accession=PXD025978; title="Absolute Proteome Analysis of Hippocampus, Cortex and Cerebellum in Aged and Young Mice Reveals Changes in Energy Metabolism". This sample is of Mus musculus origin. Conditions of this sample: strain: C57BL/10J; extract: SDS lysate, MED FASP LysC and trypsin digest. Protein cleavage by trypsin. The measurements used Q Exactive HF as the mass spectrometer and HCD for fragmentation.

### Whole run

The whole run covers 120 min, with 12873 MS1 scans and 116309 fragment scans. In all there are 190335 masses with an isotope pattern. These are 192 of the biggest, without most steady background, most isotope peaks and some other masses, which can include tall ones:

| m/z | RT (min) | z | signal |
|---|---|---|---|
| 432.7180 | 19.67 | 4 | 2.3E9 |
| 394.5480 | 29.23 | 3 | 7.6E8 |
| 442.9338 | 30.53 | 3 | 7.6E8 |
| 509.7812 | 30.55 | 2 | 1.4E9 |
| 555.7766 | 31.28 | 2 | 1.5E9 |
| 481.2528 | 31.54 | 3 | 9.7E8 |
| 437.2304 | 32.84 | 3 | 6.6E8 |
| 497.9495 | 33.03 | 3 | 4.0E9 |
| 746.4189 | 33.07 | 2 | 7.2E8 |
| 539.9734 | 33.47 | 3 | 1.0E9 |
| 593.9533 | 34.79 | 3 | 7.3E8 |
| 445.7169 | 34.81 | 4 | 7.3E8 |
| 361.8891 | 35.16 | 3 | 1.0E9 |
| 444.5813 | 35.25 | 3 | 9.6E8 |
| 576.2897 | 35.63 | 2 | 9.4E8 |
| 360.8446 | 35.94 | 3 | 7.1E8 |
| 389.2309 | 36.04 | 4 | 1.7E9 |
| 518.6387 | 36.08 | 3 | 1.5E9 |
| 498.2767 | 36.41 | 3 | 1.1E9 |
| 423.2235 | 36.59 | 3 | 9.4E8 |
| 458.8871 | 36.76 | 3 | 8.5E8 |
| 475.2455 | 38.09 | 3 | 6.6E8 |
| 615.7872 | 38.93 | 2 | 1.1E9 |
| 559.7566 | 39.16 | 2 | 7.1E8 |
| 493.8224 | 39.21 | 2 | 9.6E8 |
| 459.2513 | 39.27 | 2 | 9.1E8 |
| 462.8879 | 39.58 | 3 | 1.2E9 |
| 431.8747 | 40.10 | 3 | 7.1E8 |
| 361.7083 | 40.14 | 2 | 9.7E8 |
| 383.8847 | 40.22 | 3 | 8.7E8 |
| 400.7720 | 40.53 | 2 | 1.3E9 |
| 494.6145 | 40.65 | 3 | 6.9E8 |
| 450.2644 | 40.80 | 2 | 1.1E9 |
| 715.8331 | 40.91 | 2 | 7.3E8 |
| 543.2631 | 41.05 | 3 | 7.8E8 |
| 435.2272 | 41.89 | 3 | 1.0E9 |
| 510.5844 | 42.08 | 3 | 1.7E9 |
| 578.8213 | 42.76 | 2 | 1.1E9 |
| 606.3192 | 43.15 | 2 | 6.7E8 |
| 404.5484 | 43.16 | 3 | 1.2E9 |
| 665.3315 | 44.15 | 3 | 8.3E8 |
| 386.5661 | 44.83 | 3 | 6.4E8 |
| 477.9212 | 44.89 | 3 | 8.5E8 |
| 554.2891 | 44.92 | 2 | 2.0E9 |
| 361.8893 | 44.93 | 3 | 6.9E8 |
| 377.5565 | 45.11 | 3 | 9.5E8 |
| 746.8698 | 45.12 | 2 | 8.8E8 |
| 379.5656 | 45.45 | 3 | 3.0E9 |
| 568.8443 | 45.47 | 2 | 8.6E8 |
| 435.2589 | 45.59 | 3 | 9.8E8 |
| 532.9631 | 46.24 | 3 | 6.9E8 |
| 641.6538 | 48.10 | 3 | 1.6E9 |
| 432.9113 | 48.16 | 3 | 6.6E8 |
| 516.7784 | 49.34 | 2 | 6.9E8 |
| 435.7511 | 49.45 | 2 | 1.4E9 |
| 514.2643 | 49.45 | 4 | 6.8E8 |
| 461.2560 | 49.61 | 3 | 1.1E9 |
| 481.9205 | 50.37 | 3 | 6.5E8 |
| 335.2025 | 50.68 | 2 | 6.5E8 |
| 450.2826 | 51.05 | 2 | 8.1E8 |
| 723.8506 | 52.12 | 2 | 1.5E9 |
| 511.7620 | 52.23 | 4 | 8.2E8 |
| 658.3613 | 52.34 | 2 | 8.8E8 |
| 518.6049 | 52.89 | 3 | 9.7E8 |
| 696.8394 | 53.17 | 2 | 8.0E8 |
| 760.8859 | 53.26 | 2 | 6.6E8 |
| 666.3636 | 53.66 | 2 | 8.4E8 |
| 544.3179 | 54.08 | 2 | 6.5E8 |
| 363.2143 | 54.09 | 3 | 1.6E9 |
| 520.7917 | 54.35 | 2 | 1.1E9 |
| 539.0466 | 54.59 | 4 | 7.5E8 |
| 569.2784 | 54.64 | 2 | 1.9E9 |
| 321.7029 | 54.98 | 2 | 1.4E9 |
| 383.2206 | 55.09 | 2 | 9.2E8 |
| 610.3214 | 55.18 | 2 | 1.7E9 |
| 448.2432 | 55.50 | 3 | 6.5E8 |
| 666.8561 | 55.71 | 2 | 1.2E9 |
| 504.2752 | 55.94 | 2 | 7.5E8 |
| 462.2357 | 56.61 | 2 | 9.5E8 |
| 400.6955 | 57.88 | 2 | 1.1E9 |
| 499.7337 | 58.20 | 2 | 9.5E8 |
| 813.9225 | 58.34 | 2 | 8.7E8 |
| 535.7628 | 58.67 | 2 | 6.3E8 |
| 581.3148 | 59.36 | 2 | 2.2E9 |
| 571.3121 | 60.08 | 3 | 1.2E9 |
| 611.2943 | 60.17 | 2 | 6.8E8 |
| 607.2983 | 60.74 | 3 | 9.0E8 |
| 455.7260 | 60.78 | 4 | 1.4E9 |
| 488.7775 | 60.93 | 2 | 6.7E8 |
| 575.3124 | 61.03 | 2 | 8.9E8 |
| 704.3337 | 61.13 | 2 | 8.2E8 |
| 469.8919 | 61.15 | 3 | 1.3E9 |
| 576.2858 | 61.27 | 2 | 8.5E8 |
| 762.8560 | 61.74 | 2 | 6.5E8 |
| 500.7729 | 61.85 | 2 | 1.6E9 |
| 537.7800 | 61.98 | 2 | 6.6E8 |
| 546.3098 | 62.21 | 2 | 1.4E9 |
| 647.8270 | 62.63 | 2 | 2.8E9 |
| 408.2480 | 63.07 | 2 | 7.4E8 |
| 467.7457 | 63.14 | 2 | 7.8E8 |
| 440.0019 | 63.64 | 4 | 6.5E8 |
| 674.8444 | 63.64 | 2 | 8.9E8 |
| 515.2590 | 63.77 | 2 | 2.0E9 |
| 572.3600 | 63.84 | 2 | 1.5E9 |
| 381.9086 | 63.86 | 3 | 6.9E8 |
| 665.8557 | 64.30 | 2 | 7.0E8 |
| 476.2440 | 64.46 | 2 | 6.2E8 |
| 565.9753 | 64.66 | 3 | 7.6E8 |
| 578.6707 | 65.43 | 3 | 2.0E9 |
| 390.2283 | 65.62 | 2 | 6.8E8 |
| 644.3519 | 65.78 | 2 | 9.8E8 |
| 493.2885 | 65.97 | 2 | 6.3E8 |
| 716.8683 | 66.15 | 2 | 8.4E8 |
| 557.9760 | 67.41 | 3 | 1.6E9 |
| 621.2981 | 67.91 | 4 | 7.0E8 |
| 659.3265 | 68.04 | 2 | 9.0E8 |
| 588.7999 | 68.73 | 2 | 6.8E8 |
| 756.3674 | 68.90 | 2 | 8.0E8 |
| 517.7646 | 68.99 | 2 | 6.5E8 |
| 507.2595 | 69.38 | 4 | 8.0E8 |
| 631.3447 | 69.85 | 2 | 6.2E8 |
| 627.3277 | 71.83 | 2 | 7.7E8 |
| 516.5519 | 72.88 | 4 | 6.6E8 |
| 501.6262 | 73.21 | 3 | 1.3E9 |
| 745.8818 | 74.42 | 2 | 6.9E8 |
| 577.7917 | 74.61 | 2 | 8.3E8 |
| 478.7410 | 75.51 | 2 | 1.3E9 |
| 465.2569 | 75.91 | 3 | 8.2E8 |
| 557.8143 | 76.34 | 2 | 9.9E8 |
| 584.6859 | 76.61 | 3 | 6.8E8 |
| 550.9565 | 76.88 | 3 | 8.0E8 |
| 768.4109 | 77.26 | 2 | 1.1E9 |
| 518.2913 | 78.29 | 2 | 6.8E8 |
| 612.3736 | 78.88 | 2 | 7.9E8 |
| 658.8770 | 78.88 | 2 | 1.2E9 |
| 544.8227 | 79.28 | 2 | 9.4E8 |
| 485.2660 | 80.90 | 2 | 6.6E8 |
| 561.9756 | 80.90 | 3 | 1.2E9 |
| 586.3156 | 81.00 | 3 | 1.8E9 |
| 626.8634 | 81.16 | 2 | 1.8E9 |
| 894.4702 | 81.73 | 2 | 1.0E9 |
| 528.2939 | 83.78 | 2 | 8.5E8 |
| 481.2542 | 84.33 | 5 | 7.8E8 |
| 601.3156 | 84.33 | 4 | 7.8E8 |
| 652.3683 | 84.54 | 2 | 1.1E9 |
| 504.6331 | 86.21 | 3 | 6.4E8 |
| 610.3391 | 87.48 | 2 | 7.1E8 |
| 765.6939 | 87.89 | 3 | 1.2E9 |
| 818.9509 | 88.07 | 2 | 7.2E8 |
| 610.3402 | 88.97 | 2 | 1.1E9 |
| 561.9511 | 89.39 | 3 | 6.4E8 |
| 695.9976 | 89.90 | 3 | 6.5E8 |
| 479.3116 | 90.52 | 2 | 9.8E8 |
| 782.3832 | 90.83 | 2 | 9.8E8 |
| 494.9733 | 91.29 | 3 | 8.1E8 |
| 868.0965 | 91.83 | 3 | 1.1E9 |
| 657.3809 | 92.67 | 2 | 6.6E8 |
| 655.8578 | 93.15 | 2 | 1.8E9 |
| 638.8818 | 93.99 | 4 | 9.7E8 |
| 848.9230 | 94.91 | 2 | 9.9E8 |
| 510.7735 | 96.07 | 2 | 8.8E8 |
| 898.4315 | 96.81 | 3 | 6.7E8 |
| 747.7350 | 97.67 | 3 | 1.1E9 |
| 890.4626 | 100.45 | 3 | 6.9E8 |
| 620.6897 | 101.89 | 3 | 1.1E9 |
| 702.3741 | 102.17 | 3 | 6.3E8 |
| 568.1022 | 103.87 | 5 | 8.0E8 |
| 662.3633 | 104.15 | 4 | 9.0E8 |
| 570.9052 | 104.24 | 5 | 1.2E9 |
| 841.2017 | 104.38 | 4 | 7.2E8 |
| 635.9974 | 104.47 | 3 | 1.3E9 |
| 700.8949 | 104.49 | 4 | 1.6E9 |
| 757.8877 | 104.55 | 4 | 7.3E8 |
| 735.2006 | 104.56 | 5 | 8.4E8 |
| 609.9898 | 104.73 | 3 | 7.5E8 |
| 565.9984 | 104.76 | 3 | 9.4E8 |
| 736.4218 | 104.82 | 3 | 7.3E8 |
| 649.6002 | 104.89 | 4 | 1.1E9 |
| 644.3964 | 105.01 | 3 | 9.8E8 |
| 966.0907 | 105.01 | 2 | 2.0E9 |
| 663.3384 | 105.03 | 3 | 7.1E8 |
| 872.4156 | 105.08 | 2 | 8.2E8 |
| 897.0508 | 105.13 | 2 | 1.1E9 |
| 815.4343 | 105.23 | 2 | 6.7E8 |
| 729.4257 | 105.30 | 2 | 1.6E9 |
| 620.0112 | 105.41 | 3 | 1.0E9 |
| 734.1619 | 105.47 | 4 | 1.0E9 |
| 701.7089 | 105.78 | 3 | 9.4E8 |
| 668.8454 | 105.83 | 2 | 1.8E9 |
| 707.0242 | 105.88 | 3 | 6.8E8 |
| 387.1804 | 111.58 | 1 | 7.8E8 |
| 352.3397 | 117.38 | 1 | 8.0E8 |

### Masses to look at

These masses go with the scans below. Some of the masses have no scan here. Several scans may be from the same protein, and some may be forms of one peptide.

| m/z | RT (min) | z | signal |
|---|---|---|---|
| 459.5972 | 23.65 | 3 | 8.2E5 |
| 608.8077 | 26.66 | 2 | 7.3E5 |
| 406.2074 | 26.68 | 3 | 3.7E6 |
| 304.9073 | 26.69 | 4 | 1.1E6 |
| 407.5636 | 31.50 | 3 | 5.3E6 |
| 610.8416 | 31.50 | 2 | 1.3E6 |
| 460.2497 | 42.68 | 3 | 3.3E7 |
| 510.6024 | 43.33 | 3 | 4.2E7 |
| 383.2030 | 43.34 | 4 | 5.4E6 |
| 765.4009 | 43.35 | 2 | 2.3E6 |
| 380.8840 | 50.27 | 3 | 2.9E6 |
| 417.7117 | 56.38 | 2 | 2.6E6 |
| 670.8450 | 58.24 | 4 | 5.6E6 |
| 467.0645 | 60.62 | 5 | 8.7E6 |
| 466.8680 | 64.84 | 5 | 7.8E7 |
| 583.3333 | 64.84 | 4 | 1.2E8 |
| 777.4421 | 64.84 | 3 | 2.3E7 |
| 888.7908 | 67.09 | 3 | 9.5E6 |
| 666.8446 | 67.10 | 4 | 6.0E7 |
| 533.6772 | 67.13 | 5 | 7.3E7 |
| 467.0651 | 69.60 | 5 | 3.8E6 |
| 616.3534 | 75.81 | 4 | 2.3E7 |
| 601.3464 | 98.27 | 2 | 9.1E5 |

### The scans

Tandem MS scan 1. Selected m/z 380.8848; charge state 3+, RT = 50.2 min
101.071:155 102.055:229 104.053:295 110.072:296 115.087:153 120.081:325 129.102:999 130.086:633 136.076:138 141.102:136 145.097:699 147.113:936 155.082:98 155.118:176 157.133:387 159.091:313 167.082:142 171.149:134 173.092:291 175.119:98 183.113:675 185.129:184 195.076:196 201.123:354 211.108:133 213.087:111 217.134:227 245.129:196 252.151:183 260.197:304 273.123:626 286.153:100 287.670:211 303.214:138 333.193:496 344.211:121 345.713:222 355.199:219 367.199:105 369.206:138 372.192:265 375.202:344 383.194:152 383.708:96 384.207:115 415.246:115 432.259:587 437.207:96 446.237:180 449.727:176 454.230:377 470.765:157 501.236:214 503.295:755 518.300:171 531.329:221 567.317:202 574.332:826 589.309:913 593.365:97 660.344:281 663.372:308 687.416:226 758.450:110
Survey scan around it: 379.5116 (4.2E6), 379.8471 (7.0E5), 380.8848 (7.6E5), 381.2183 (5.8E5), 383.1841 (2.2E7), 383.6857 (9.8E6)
Suggested sequence: D[-18.0106]ITAALAAERK, strong, 85% or anything else, very weak, 15%
Peak labels: 102.06: imm(E); 129.10: y1-H2O+; 130.09: y1-NH3+; 147.11: y1+; 183.11: a2+; 211.11: b2+; 252.15: y4++; 287.67: y5++; 303.21: y2+; 344.21: y6++; 355.20: a4+; 383.19: b4+; 415.25: y8++; 432.26: y3+; 454.23: b5+; 503.30: y4+; 567.32: b6+; 574.33: y5+; 687.42: y6+; 758.45: y7+

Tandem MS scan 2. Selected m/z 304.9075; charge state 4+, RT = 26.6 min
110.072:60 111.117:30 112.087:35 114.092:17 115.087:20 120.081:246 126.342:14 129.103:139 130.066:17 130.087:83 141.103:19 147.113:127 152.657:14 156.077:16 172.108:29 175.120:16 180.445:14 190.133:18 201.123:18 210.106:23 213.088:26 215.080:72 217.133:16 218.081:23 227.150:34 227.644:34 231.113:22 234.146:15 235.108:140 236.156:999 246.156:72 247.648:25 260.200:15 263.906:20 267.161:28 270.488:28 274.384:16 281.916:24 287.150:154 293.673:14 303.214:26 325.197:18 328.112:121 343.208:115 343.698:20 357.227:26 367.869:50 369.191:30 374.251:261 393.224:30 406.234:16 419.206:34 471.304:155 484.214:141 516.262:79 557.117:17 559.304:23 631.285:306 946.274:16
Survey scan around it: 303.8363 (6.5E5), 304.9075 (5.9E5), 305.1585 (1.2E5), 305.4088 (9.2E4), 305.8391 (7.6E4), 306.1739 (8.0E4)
Suggested sequence: N[+0.9840]FRPDDPARK, very strong, 98%
Peak labels: 112.09: imm(R-NH3); 120.08: imm(F); 129.10: y1-H2O+; 130.09: y1-NH3+; 147.11: y1+; 210.11: b3++; 213.09: int. PD; 227.64: y4-NH3++; 235.11: a2+; 236.16: y4++; 293.67: y5++; 303.21: y2+; 325.20: int. PAR; 328.11: int. PDD; 357.23: y3-NH3+; 367.87: y9+++; 369.19: int. RPD; 374.25: y3+; 419.21: b3+; 471.30: y4+; 484.21: int. RPDD; 516.26: b4+; 631.29: b5+

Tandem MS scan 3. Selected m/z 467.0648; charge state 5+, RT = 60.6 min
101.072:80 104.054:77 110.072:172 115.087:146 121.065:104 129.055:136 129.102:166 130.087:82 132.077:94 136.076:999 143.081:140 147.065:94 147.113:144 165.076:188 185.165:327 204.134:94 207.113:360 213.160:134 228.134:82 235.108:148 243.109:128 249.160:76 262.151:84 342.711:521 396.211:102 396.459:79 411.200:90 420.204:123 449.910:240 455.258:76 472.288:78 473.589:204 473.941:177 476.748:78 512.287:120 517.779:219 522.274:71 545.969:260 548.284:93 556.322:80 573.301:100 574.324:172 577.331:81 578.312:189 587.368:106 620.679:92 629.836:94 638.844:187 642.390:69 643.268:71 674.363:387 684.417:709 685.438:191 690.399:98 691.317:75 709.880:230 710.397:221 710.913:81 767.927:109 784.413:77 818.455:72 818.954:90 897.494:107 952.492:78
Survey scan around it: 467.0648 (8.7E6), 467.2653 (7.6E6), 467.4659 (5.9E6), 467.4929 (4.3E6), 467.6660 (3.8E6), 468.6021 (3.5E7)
Suggested sequence: VLNQQLTN[+0.9840]HIRDTLPGLRNK, weak, 40% or anything else, weak, 60%
Peak labels: 101.07: imm(Q); 110.07: imm(H); 129.10: y1-H2O+; 130.09: y1-NH3+; 147.11: y1+; 185.17: a2+; 213.16: b2+; 342.71: y6++; 455.26: b4+; 473.94: y12+++; 512.29: y13+++; 545.97: y14+++; 573.30: b10-NH3++; 587.37: y5+; 684.42: y6+; 767.93: y13++; 818.46: y14++; 818.95: y14++ iso1

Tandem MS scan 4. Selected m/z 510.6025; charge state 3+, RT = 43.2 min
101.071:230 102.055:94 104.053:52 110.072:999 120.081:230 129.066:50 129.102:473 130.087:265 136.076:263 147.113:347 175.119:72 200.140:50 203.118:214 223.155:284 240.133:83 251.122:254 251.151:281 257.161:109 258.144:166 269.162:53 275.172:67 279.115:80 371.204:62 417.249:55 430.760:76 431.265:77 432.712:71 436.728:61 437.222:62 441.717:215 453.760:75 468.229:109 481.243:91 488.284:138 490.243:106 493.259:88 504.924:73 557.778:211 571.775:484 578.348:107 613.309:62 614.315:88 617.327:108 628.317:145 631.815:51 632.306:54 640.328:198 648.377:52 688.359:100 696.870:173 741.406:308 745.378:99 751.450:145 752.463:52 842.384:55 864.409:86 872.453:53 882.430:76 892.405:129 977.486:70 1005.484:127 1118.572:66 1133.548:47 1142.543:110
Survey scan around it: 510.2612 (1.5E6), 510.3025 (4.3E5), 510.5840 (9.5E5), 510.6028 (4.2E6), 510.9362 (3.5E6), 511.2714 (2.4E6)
Suggested sequence: HLADRMGTPYLQK, very strong, 99%
Peak labels: 101.07: imm(Q); 104.05: imm(M); 110.07: imm(H); 129.10: y1-H2O+; 130.09: y1-NH3+; 136.08: imm(Y); 147.11: y1+; 223.16: a2+; 251.15: b2+; 257.16: y2-H2O+; 258.14: y2-NH3+; 275.17: y2+; 432.71: b8-H2O++; 441.72: b8++; 481.24: b9-H2O++; 490.24: b9++; 504.92: parent-NH3+++; 571.78: b10++; 628.32: b11++; 631.82: y11-NH3++; 640.33: y11++; 648.38: y5+; 688.36: y12-NH3++; 696.87: y12++; 864.41: b8-H2O+; 882.43: b8+; 1142.54: b10+

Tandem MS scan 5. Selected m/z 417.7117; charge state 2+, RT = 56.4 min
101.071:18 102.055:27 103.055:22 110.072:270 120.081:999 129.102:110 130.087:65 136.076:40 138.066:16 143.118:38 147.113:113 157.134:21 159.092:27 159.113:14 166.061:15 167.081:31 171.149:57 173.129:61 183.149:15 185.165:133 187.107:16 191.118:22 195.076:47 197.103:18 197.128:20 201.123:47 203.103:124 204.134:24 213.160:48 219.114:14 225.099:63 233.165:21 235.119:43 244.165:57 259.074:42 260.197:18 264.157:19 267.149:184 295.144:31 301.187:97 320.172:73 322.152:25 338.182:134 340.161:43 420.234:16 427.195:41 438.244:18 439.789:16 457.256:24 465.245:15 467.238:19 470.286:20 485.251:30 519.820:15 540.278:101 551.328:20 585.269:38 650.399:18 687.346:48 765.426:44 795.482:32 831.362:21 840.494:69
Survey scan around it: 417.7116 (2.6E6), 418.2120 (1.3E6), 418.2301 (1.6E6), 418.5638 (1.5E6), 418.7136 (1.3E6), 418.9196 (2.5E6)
Suggested sequence: FFLSHPS, moderate, 80% or anything else, very weak, 20%
Peak labels: 110.07: imm(H); 120.08: imm(F); 173.13: int. LS-CO; 197.10: int. SH-CO; 201.12: int. LS; 203.10: y2+; 225.10: int. SH; 235.12: int. HP; 267.15: a2+; 295.14: b2+; 320.17: int. LSH-H2O; 322.15: y3-H2O+; 338.18: int. LSH; 340.16: y3+; 427.20: y4+; 485.25: int. FLSH; 540.28: y5+; 687.35: y6+

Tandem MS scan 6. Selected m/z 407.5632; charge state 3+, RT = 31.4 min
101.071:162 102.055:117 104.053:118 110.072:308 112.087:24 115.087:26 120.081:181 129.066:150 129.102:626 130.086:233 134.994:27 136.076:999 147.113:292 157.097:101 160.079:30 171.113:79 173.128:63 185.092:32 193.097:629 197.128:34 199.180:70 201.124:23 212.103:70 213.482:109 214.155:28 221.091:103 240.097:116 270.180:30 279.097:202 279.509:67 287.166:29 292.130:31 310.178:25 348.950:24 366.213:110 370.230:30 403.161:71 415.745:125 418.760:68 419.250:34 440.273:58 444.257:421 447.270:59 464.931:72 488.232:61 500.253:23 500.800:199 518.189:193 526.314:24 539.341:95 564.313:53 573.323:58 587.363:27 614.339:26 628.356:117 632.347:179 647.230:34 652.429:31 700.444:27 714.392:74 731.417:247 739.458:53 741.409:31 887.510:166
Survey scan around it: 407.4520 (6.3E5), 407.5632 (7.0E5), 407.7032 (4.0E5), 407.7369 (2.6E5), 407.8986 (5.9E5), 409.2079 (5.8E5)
Suggested sequence: GYIGVVNRSQK, very strong, 99%
Peak labels: 101.07: imm(Q); 112.09: imm(R-NH3); 129.10: y1-H2O+; 130.09: y1-NH3+; 136.08: imm(Y); 147.11: y1+; 157.10: int. GV; 171.11: int. IG; 193.10: a2+; 221.09: b2+; 270.18: int. IGV; 366.21: y6++; 415.75: y7++; 444.26: y8++; 500.80: y9++; 573.32: y10-H2O++; 614.34: y5-H2O+; 632.35: y5+; 714.39: y6-NH3+; 731.42: y6+; 887.51: y8+

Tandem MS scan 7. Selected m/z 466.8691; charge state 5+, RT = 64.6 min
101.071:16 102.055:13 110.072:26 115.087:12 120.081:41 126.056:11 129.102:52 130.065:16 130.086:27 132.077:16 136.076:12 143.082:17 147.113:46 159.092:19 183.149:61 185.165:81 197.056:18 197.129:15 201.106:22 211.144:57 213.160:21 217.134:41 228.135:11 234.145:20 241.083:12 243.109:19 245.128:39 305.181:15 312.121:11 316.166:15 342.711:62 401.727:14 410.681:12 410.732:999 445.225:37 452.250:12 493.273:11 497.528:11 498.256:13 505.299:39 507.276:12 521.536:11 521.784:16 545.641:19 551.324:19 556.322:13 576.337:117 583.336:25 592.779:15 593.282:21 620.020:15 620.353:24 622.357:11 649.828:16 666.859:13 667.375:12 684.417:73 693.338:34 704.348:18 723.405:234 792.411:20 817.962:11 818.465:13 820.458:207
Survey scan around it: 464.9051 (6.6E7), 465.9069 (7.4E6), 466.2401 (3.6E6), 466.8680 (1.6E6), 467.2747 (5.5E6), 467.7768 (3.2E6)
Suggested sequence: VLNQQLTNHIRDTLPGLRNK, strong, 90%
Peak labels: 101.07: imm(Q); 110.07: imm(H); 129.10: y1-H2O+; 130.09: y1-NH3+; 147.11: y1+; 185.17: a2+; 213.16: b2+; 342.71: y6++; 545.64: y14+++; 576.34: y10-H2O++; 583.34: y15+++; 684.42: y6+; 817.96: y14++; 818.47: y14++ iso1
Likely interfering peptide: IPFASIASK (2+, m/z 467.27): 211.14: b2+; 234.15: y2+; 305.18: y3+; 505.30: y5+; 723.41: y7+; 820.46: y8+

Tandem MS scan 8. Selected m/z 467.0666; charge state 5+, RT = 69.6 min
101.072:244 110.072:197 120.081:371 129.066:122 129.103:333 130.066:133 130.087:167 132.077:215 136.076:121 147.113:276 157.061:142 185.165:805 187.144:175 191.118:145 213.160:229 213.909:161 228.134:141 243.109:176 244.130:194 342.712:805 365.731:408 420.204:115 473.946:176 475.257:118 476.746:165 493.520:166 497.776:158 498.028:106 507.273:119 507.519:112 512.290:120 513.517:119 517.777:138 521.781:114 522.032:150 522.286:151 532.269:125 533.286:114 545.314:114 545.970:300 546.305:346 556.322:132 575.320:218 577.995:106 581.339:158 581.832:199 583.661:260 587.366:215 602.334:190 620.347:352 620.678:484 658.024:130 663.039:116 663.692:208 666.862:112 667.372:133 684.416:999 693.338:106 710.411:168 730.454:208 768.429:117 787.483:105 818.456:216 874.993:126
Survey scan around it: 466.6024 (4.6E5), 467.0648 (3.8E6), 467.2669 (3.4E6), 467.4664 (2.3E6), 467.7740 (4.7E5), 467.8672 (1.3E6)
Relative to scan 7, the neutral mass is about 0.99 Da heavier. Shared peaks include that scan's b2+, y1+, y6+ and y6++. Moved by the same mass, divided by the ion's charge: scan 7's y14++ to 818.46, y14+++ to 545.97, y15+++ to 583.66.
Suggested sequence: VLNQQLTN[+0.9840]HIRDTLPGLRNK, strong, 85% or anything else, very weak, 15%
Peak labels: 101.07: imm(Q); 110.07: imm(H); 129.10: y1-H2O+; 130.09: y1-NH3+; 147.11: y1+; 185.17: a2+; 213.16: b2+; 244.13: y2-NH3+; 342.71: y6++; 473.95: y12+++; 512.29: y13+++; 545.97: y14+++; 546.31: y14+++ iso1; 583.66: y15+++; 587.37: y5+; 684.42: y6+; 710.41: y12++; 818.46: y14++; 874.99: y15++

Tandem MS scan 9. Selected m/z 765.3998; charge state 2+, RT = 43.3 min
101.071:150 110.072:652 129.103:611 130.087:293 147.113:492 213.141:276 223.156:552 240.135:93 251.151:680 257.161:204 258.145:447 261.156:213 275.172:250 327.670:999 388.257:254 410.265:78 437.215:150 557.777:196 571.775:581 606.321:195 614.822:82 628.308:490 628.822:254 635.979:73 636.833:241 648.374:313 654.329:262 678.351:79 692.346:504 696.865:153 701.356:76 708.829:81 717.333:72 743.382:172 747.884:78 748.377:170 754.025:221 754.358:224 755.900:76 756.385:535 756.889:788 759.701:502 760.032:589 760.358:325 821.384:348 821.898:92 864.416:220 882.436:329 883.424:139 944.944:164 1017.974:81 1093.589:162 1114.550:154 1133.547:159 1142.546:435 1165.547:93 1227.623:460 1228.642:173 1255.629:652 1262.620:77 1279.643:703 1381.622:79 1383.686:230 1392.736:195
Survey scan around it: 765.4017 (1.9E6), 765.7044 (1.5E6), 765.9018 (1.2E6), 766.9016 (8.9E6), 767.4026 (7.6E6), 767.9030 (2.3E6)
The same neutral mass as scan 4, in a different charge state and at about the same time. Shared peaks include that scan's b2+, b8+, b10+, b10++, y1+, y2+, y5+ and y12++.
Suggested sequence: HLADRMGTPYLQK, very strong, 99%
Peak labels: 101.07: imm(Q); 110.07: imm(H); 129.10: y1-H2O+; 130.09: y1-NH3+; 147.11: y1+; 223.16: a2+; 251.15: b2+; 257.16: y2-H2O+; 258.15: y2-NH3+; 275.17: y2+; 388.26: y3+; 437.22: b4+; 571.78: b10++; 648.37: y5+; 692.35: b12++; 696.87: y12++; 756.89: parent-NH3++; 864.42: b8-H2O+; 882.44: b8+; 1093.59: y9+; 1114.55: a10+; 1142.55: b10+; 1255.63: b11+; 1262.62: y11-NH3+; 1279.64: y11+; 1383.69: b12+; 1392.74: y12+

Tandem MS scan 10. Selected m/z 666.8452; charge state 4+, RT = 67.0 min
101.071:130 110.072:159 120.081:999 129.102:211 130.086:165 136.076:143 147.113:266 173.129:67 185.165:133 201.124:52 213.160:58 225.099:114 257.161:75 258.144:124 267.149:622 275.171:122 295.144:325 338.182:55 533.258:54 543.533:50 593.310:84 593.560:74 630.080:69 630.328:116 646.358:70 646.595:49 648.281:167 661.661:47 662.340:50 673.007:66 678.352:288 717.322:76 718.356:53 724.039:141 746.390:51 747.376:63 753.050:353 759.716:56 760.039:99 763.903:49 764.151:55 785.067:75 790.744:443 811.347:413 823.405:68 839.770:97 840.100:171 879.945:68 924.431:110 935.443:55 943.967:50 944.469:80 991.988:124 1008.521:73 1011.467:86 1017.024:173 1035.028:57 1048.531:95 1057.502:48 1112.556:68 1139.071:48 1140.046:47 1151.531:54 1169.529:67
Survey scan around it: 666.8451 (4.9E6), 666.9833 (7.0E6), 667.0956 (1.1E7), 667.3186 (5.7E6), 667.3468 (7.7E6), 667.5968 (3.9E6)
Compared with scan 4, the neutral mass is about 1134.57 Da heavier. Recurring here: scan 4's y1+ and y2+. Shifted by that mass, divided by the ion's charge: that scan's b10++ to 1139.07 (b19++ here).
Suggested sequence: FFLSHPSYRHLADRMGTPYLQK, strong, 90%
Peak labels: 101.07: imm(Q); 110.07: imm(H); 120.08: imm(F); 129.10: y1-H2O+; 130.09: y1-NH3+; 136.08: imm(Y); 147.11: y1+; 173.13: int. LS-CO; 201.12: int. LS; 225.10: int. SH; 257.16: y2-H2O+; 258.14: y2-NH3+; 267.15: a2+; 275.17: y2+; 295.14: b2+; 338.18: int. LSH; 593.31: y20++++; 593.56: y20++++ iso1; 630.08: y21++++; 630.33: y21++++ iso1; 662.34: parent-H2O++++; 673.01: b17+++; 678.35: y17+++; 724.04: y18+++; 753.05: y19+++; 759.72: b19+++; 790.74: y20+++; 839.77: y21+++; 840.10: b21+++; 1008.52: y17-NH3++; 1017.02: y17++; 1048.53: b18-H2O++; 1139.07: b19++

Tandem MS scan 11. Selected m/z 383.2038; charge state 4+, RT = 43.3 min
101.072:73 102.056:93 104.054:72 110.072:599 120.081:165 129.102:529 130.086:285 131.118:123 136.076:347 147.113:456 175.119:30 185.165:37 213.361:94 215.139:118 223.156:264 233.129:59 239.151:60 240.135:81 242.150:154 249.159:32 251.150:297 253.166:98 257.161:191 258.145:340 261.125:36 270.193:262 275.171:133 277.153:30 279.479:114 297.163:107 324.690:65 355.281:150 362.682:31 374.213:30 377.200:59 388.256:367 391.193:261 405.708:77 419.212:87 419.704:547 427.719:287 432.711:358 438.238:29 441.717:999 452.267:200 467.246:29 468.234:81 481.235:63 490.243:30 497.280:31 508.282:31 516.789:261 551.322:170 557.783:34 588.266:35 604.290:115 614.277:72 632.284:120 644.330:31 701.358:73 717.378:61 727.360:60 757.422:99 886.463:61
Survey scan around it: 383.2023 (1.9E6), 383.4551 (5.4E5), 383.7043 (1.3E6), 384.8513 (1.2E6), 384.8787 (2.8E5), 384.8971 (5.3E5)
Same neutral mass as scan 4, at another charge and at about the same time. Recurring here: scan 4's b2+, b8++, b9++, y1+ and y2+.
Suggested sequence: HLADRMGTPYLQK, very strong, 99%
Peak labels: 101.07: imm(Q); 104.05: imm(M); 110.07: imm(H); 129.10: y1-H2O+; 130.09: y1-NH3+; 136.08: imm(Y); 147.11: y1+; 223.16: a2+; 233.13: int. PY-CO; 242.15: int. LQ; 249.16: int. YL-CO; 251.15: b2+; 257.16: y2-H2O+; 258.15: y2-NH3+; 261.13: int. PY; 275.17: y2+; 277.15: int. YL; 297.16: b5++; 324.69: y5++; 362.68: b6++; 388.26: y3+; 391.19: b7++; 419.21: b11+++; 432.71: b8-H2O++; 441.72: b8++; 481.24: b9-H2O++; 490.24: b9++; 551.32: y4+

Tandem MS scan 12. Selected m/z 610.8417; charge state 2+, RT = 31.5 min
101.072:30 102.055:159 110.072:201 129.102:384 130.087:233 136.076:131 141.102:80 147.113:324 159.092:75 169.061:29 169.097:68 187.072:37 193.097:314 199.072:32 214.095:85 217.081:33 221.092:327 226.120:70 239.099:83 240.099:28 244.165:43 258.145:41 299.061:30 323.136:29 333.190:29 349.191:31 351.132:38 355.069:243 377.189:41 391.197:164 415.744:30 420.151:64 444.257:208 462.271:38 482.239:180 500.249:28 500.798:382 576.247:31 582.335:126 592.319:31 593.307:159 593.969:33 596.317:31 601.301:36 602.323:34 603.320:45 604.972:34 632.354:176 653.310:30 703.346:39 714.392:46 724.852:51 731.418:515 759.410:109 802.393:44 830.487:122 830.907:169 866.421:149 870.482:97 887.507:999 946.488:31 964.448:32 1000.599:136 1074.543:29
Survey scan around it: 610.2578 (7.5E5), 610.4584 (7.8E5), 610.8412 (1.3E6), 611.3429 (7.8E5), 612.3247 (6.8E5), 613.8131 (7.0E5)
The same neutral mass as scan 6, at another charge and at about the same time. Recurring here: that scan's b2+, y1+, y5+, y6+, y7++, y8+, y8++ and y9++.
Suggested sequence: GYIGVVNRSQK, very strong, 99%
Peak labels: 101.07: imm(Q); 129.10: y1-H2O+; 130.09: y1-NH3+; 136.08: imm(Y); 147.11: y1+; 193.10: a2+; 221.09: b2+; 258.15: y2-NH3+; 391.20: b4+; 415.74: y7++; 444.26: y8++; 500.80: y9++; 582.34: y10++; 602.32: parent-NH3++; 632.35: y5+; 714.39: y6-NH3+; 731.42: y6+; 830.49: y7+; 870.48: y8-NH3+; 887.51: y8+; 1000.60: y9+

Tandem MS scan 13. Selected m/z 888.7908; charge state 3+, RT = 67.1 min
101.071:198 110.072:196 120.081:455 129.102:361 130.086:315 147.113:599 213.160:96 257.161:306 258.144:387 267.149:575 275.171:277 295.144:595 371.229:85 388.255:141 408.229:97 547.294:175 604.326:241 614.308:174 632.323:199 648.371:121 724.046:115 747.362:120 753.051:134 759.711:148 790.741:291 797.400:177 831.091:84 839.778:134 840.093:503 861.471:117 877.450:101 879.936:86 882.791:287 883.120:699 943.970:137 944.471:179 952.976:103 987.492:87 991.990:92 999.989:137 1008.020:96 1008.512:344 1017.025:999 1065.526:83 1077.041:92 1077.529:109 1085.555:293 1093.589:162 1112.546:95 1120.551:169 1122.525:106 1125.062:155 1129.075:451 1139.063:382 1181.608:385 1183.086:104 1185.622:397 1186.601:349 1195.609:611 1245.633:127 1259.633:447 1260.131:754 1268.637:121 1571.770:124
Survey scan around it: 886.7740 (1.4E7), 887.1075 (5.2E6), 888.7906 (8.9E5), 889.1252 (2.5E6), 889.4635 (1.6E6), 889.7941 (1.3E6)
Same neutral mass as scan 10, at another charge and at about the same time. Recurring here: scan 10's b2+, b19++, y1+, y2+, y17++, y19+++ and y20+++.
Suggested sequence: FFLSHPSYRHLADRMGTPYLQK, strong, 90%
Peak labels: 101.07: imm(Q); 110.07: imm(H); 120.08: imm(F); 129.10: y1-H2O+; 130.09: y1-NH3+; 147.11: y1+; 257.16: y2-H2O+; 258.14: y2-NH3+; 267.15: a2+; 275.17: y2+; 295.14: b2+; 371.23: y3-NH3+; 388.26: y3+; 408.23: b3+; 547.29: y9++; 604.33: a5+; 614.31: b5-H2O+; 632.32: b5+; 648.37: y5+; 753.05: y19+++; 790.74: y20+++; 882.79: parent-H2O+++; 883.12: parent-NH3+++; 999.99: b17-H2O++; 1008.02: y17-H2O++; 1008.51: y17-NH3++; 1017.03: y17++; 1077.04: y18-NH3++; 1085.56: y18++; 1093.59: y9+; 1120.55: y19-NH3++; 1129.08: y19++; 1139.06: b19++; 1185.62: y20++; 1186.60: b20-H2O++; 1195.61: b20++; 1259.63: b21++; 1260.13: b21++ iso1; 1571.77: b13+

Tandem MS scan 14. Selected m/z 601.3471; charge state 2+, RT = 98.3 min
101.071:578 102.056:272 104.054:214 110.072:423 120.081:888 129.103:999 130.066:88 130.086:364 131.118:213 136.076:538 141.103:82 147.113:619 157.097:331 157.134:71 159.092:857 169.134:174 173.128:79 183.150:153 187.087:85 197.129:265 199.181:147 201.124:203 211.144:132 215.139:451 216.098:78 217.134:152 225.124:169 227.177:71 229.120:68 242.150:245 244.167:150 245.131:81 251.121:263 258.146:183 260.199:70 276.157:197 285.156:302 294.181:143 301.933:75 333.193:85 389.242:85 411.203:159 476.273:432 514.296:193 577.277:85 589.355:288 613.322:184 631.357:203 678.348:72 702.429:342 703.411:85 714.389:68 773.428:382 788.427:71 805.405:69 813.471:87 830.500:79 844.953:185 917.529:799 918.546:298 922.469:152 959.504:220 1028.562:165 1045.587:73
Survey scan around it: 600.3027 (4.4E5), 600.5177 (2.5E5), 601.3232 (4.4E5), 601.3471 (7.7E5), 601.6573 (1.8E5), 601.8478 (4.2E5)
Suggested sequence: [+43.0058]-LQSQLLSIEK, moderate, 65% or [+43.0058]-LQSQLLSLEK, very weak, 25%
Peak labels, assuming the first: 101.07: imm(Q); 102.06: imm(E); 129.10: a1+; 130.09: y1-NH3+; 147.11: y1+; 157.10: b1+; 258.15: y2-H2O+; 276.16: y2+; 285.16: b2+; 389.24: y3+; 476.27: y4+; 514.30: y9-H2O++; 589.36: y5+; 813.47: y7-NH3+; 830.50: y7+; 917.53: y8+; 1028.56: y9-NH3+; 1045.59: y9+

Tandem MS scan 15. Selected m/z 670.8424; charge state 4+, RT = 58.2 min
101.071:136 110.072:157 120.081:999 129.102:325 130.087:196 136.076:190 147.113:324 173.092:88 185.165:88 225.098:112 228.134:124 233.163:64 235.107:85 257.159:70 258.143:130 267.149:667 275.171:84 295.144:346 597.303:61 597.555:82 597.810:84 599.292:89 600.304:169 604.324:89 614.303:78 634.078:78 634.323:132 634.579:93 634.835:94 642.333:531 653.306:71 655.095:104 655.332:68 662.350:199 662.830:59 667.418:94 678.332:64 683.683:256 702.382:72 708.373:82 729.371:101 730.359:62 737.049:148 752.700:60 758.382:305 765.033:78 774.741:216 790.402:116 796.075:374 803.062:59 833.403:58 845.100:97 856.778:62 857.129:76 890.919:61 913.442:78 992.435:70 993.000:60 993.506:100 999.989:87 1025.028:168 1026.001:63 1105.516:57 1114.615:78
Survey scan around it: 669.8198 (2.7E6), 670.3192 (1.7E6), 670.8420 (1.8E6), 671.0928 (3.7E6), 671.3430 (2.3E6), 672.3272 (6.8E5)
Compared with scan 10, the neutral mass is about 15.99 Da heavier. Shared peaks include scan 10's b2+, y1+ and y2+. Moved by the same mass, divided by the ion's charge: scan 10's b17+++ to 678.33, b19+++ to 765.03, y17++ to 1025.03, y17+++ to 683.68, y19+++ to 758.38.
Suggested sequence: FFLSHPSYRHLADRM[+15.9949]GTPYLQK, strong, 90%
Peak labels: 101.07: imm(Q); 110.07: imm(H); 120.08: imm(F); 129.10: y1-H2O+; 130.09: y1-NH3+; 136.08: imm(Y); 147.11: y1+; 225.10: int. SH; 257.16: y2-H2O+; 258.14: y2-NH3+; 267.15: a2+; 275.17: y2+; 295.14: b2+; 614.30: b5-H2O+; 634.08: y21++++; 634.32: y21++++ iso1; 634.58: y21++++ iso2; 634.84: y21++++ iso3; 678.33: b17+++; 683.68: y17+++; 729.37: b6+; 758.38: y19+++; 765.03: b19+++; 796.08: y20+++; 845.10: y21+++; 1025.03: y17++

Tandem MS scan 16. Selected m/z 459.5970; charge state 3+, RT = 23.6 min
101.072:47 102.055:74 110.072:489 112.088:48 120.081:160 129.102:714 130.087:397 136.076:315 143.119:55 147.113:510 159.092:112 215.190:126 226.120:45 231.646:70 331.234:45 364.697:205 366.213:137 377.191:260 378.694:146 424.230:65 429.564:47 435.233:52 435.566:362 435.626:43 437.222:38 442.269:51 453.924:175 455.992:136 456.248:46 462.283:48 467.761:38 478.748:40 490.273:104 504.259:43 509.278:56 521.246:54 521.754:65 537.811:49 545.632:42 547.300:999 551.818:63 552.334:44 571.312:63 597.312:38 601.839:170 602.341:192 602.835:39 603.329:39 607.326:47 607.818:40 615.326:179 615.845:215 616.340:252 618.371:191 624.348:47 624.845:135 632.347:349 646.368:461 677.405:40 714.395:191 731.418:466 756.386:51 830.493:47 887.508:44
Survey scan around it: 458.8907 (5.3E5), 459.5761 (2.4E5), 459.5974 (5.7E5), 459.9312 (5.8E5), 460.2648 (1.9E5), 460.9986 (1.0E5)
Relative to scan 12, the neutral mass is about 156.10 Da heavier. Recurring here: scan 12's y1+, y5+, y6+, y7+ and y8+. Shifted by that mass: scan 12's b2+ to 377.19 (b3+ here), b4+ to 547.30 (b5+ here).
Suggested sequence: RGYIGVVNRSQK, very strong, 99%
Peak labels: 101.07: imm(Q); 112.09: imm(R-NH3); 129.10: y1-H2O+; 130.09: y1-NH3+; 136.08: imm(Y); 147.11: y1+; 366.21: y6++; 377.19: b3+; 453.92: parent-NH3+++; 462.28: a4+; 490.27: b4+; 547.30: b5+; 551.82: b10++; 601.84: y11-H2O++; 602.34: y11-H2O++ iso1; 607.33: b11-NH3++; 615.33: y5-NH3+; 615.85: b11++; 618.37: a6+; 632.35: y5+; 646.37: b6+; 714.40: y6-NH3+; 731.42: y6+; 830.49: y7+; 887.51: y8+

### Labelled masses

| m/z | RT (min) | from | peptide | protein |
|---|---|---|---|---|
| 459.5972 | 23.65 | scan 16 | RGYIGVVNRSQK | Dnm1 (or a close relative) |
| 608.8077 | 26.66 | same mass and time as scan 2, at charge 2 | N[+0.9840]FRPDDPARK | Dnm1 |
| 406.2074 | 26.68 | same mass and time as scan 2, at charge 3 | N[+0.9840]FRPDDPARK | Dnm1 |
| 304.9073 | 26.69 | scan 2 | N[+0.9840]FRPDDPARK | Dnm1 |
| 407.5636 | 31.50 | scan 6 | GYIGVVNRSQK | Dnm1 (or a close relative) |
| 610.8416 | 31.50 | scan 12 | GYIGVVNRSQK | Dnm1 (or a close relative) |
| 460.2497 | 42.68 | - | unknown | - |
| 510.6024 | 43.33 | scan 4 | HLADRMGTPYLQK | Dnm1 |
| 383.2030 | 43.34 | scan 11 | HLADRMGTPYLQK | Dnm1 |
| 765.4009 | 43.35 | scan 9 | HLADRMGTPYLQK | Dnm1 |
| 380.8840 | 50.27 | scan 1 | D[-18.0106]ITAALAAERK | Dnm1 |
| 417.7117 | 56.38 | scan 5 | FFLSHPS (uncertain) | Dnm1, if the peptide is right |
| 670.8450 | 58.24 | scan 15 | FFLSHPSYRHLADRM[+15.9949]GTPYLQK | Dnm1 |
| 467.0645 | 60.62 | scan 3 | VLNQQLTN[+0.9840]HIRDTLPGLRNK (only a guess) | Dnm1, if the peptide is right |
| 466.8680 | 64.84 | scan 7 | VLNQQLTNHIRDTLPGLRNK | Dnm1 |
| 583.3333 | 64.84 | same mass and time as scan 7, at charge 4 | VLNQQLTNHIRDTLPGLRNK | Dnm1 |
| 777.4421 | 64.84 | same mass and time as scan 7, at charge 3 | VLNQQLTNHIRDTLPGLRNK | Dnm1 |
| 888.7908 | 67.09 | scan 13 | FFLSHPSYRHLADRMGTPYLQK | Dnm1 |
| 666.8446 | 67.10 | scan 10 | FFLSHPSYRHLADRMGTPYLQK | Dnm1 |
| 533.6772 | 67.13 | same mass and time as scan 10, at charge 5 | FFLSHPSYRHLADRMGTPYLQK | Dnm1 |
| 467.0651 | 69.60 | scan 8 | VLNQQLTN[+0.9840]HIRDTLPGLRNK | Dnm1 |
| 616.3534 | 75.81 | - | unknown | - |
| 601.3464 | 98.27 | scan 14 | [+43.0058]-LQSQLLSIEK (I or L uncertain) | Dnm1 (or a close relative) |

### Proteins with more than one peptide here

- Scans 1, 2, 4, 6, 7, 8, 9, 10, 11, 12, 13, 14, 15 and 16: 8 peptides of Dynamin-1 (Dnm1, P39053). These scans cover residues 229-240, 247-309 and 316-325 of its 867 residues. 3 of the peptides could also come from a close relative. Scans 3 and 5 may belong here too.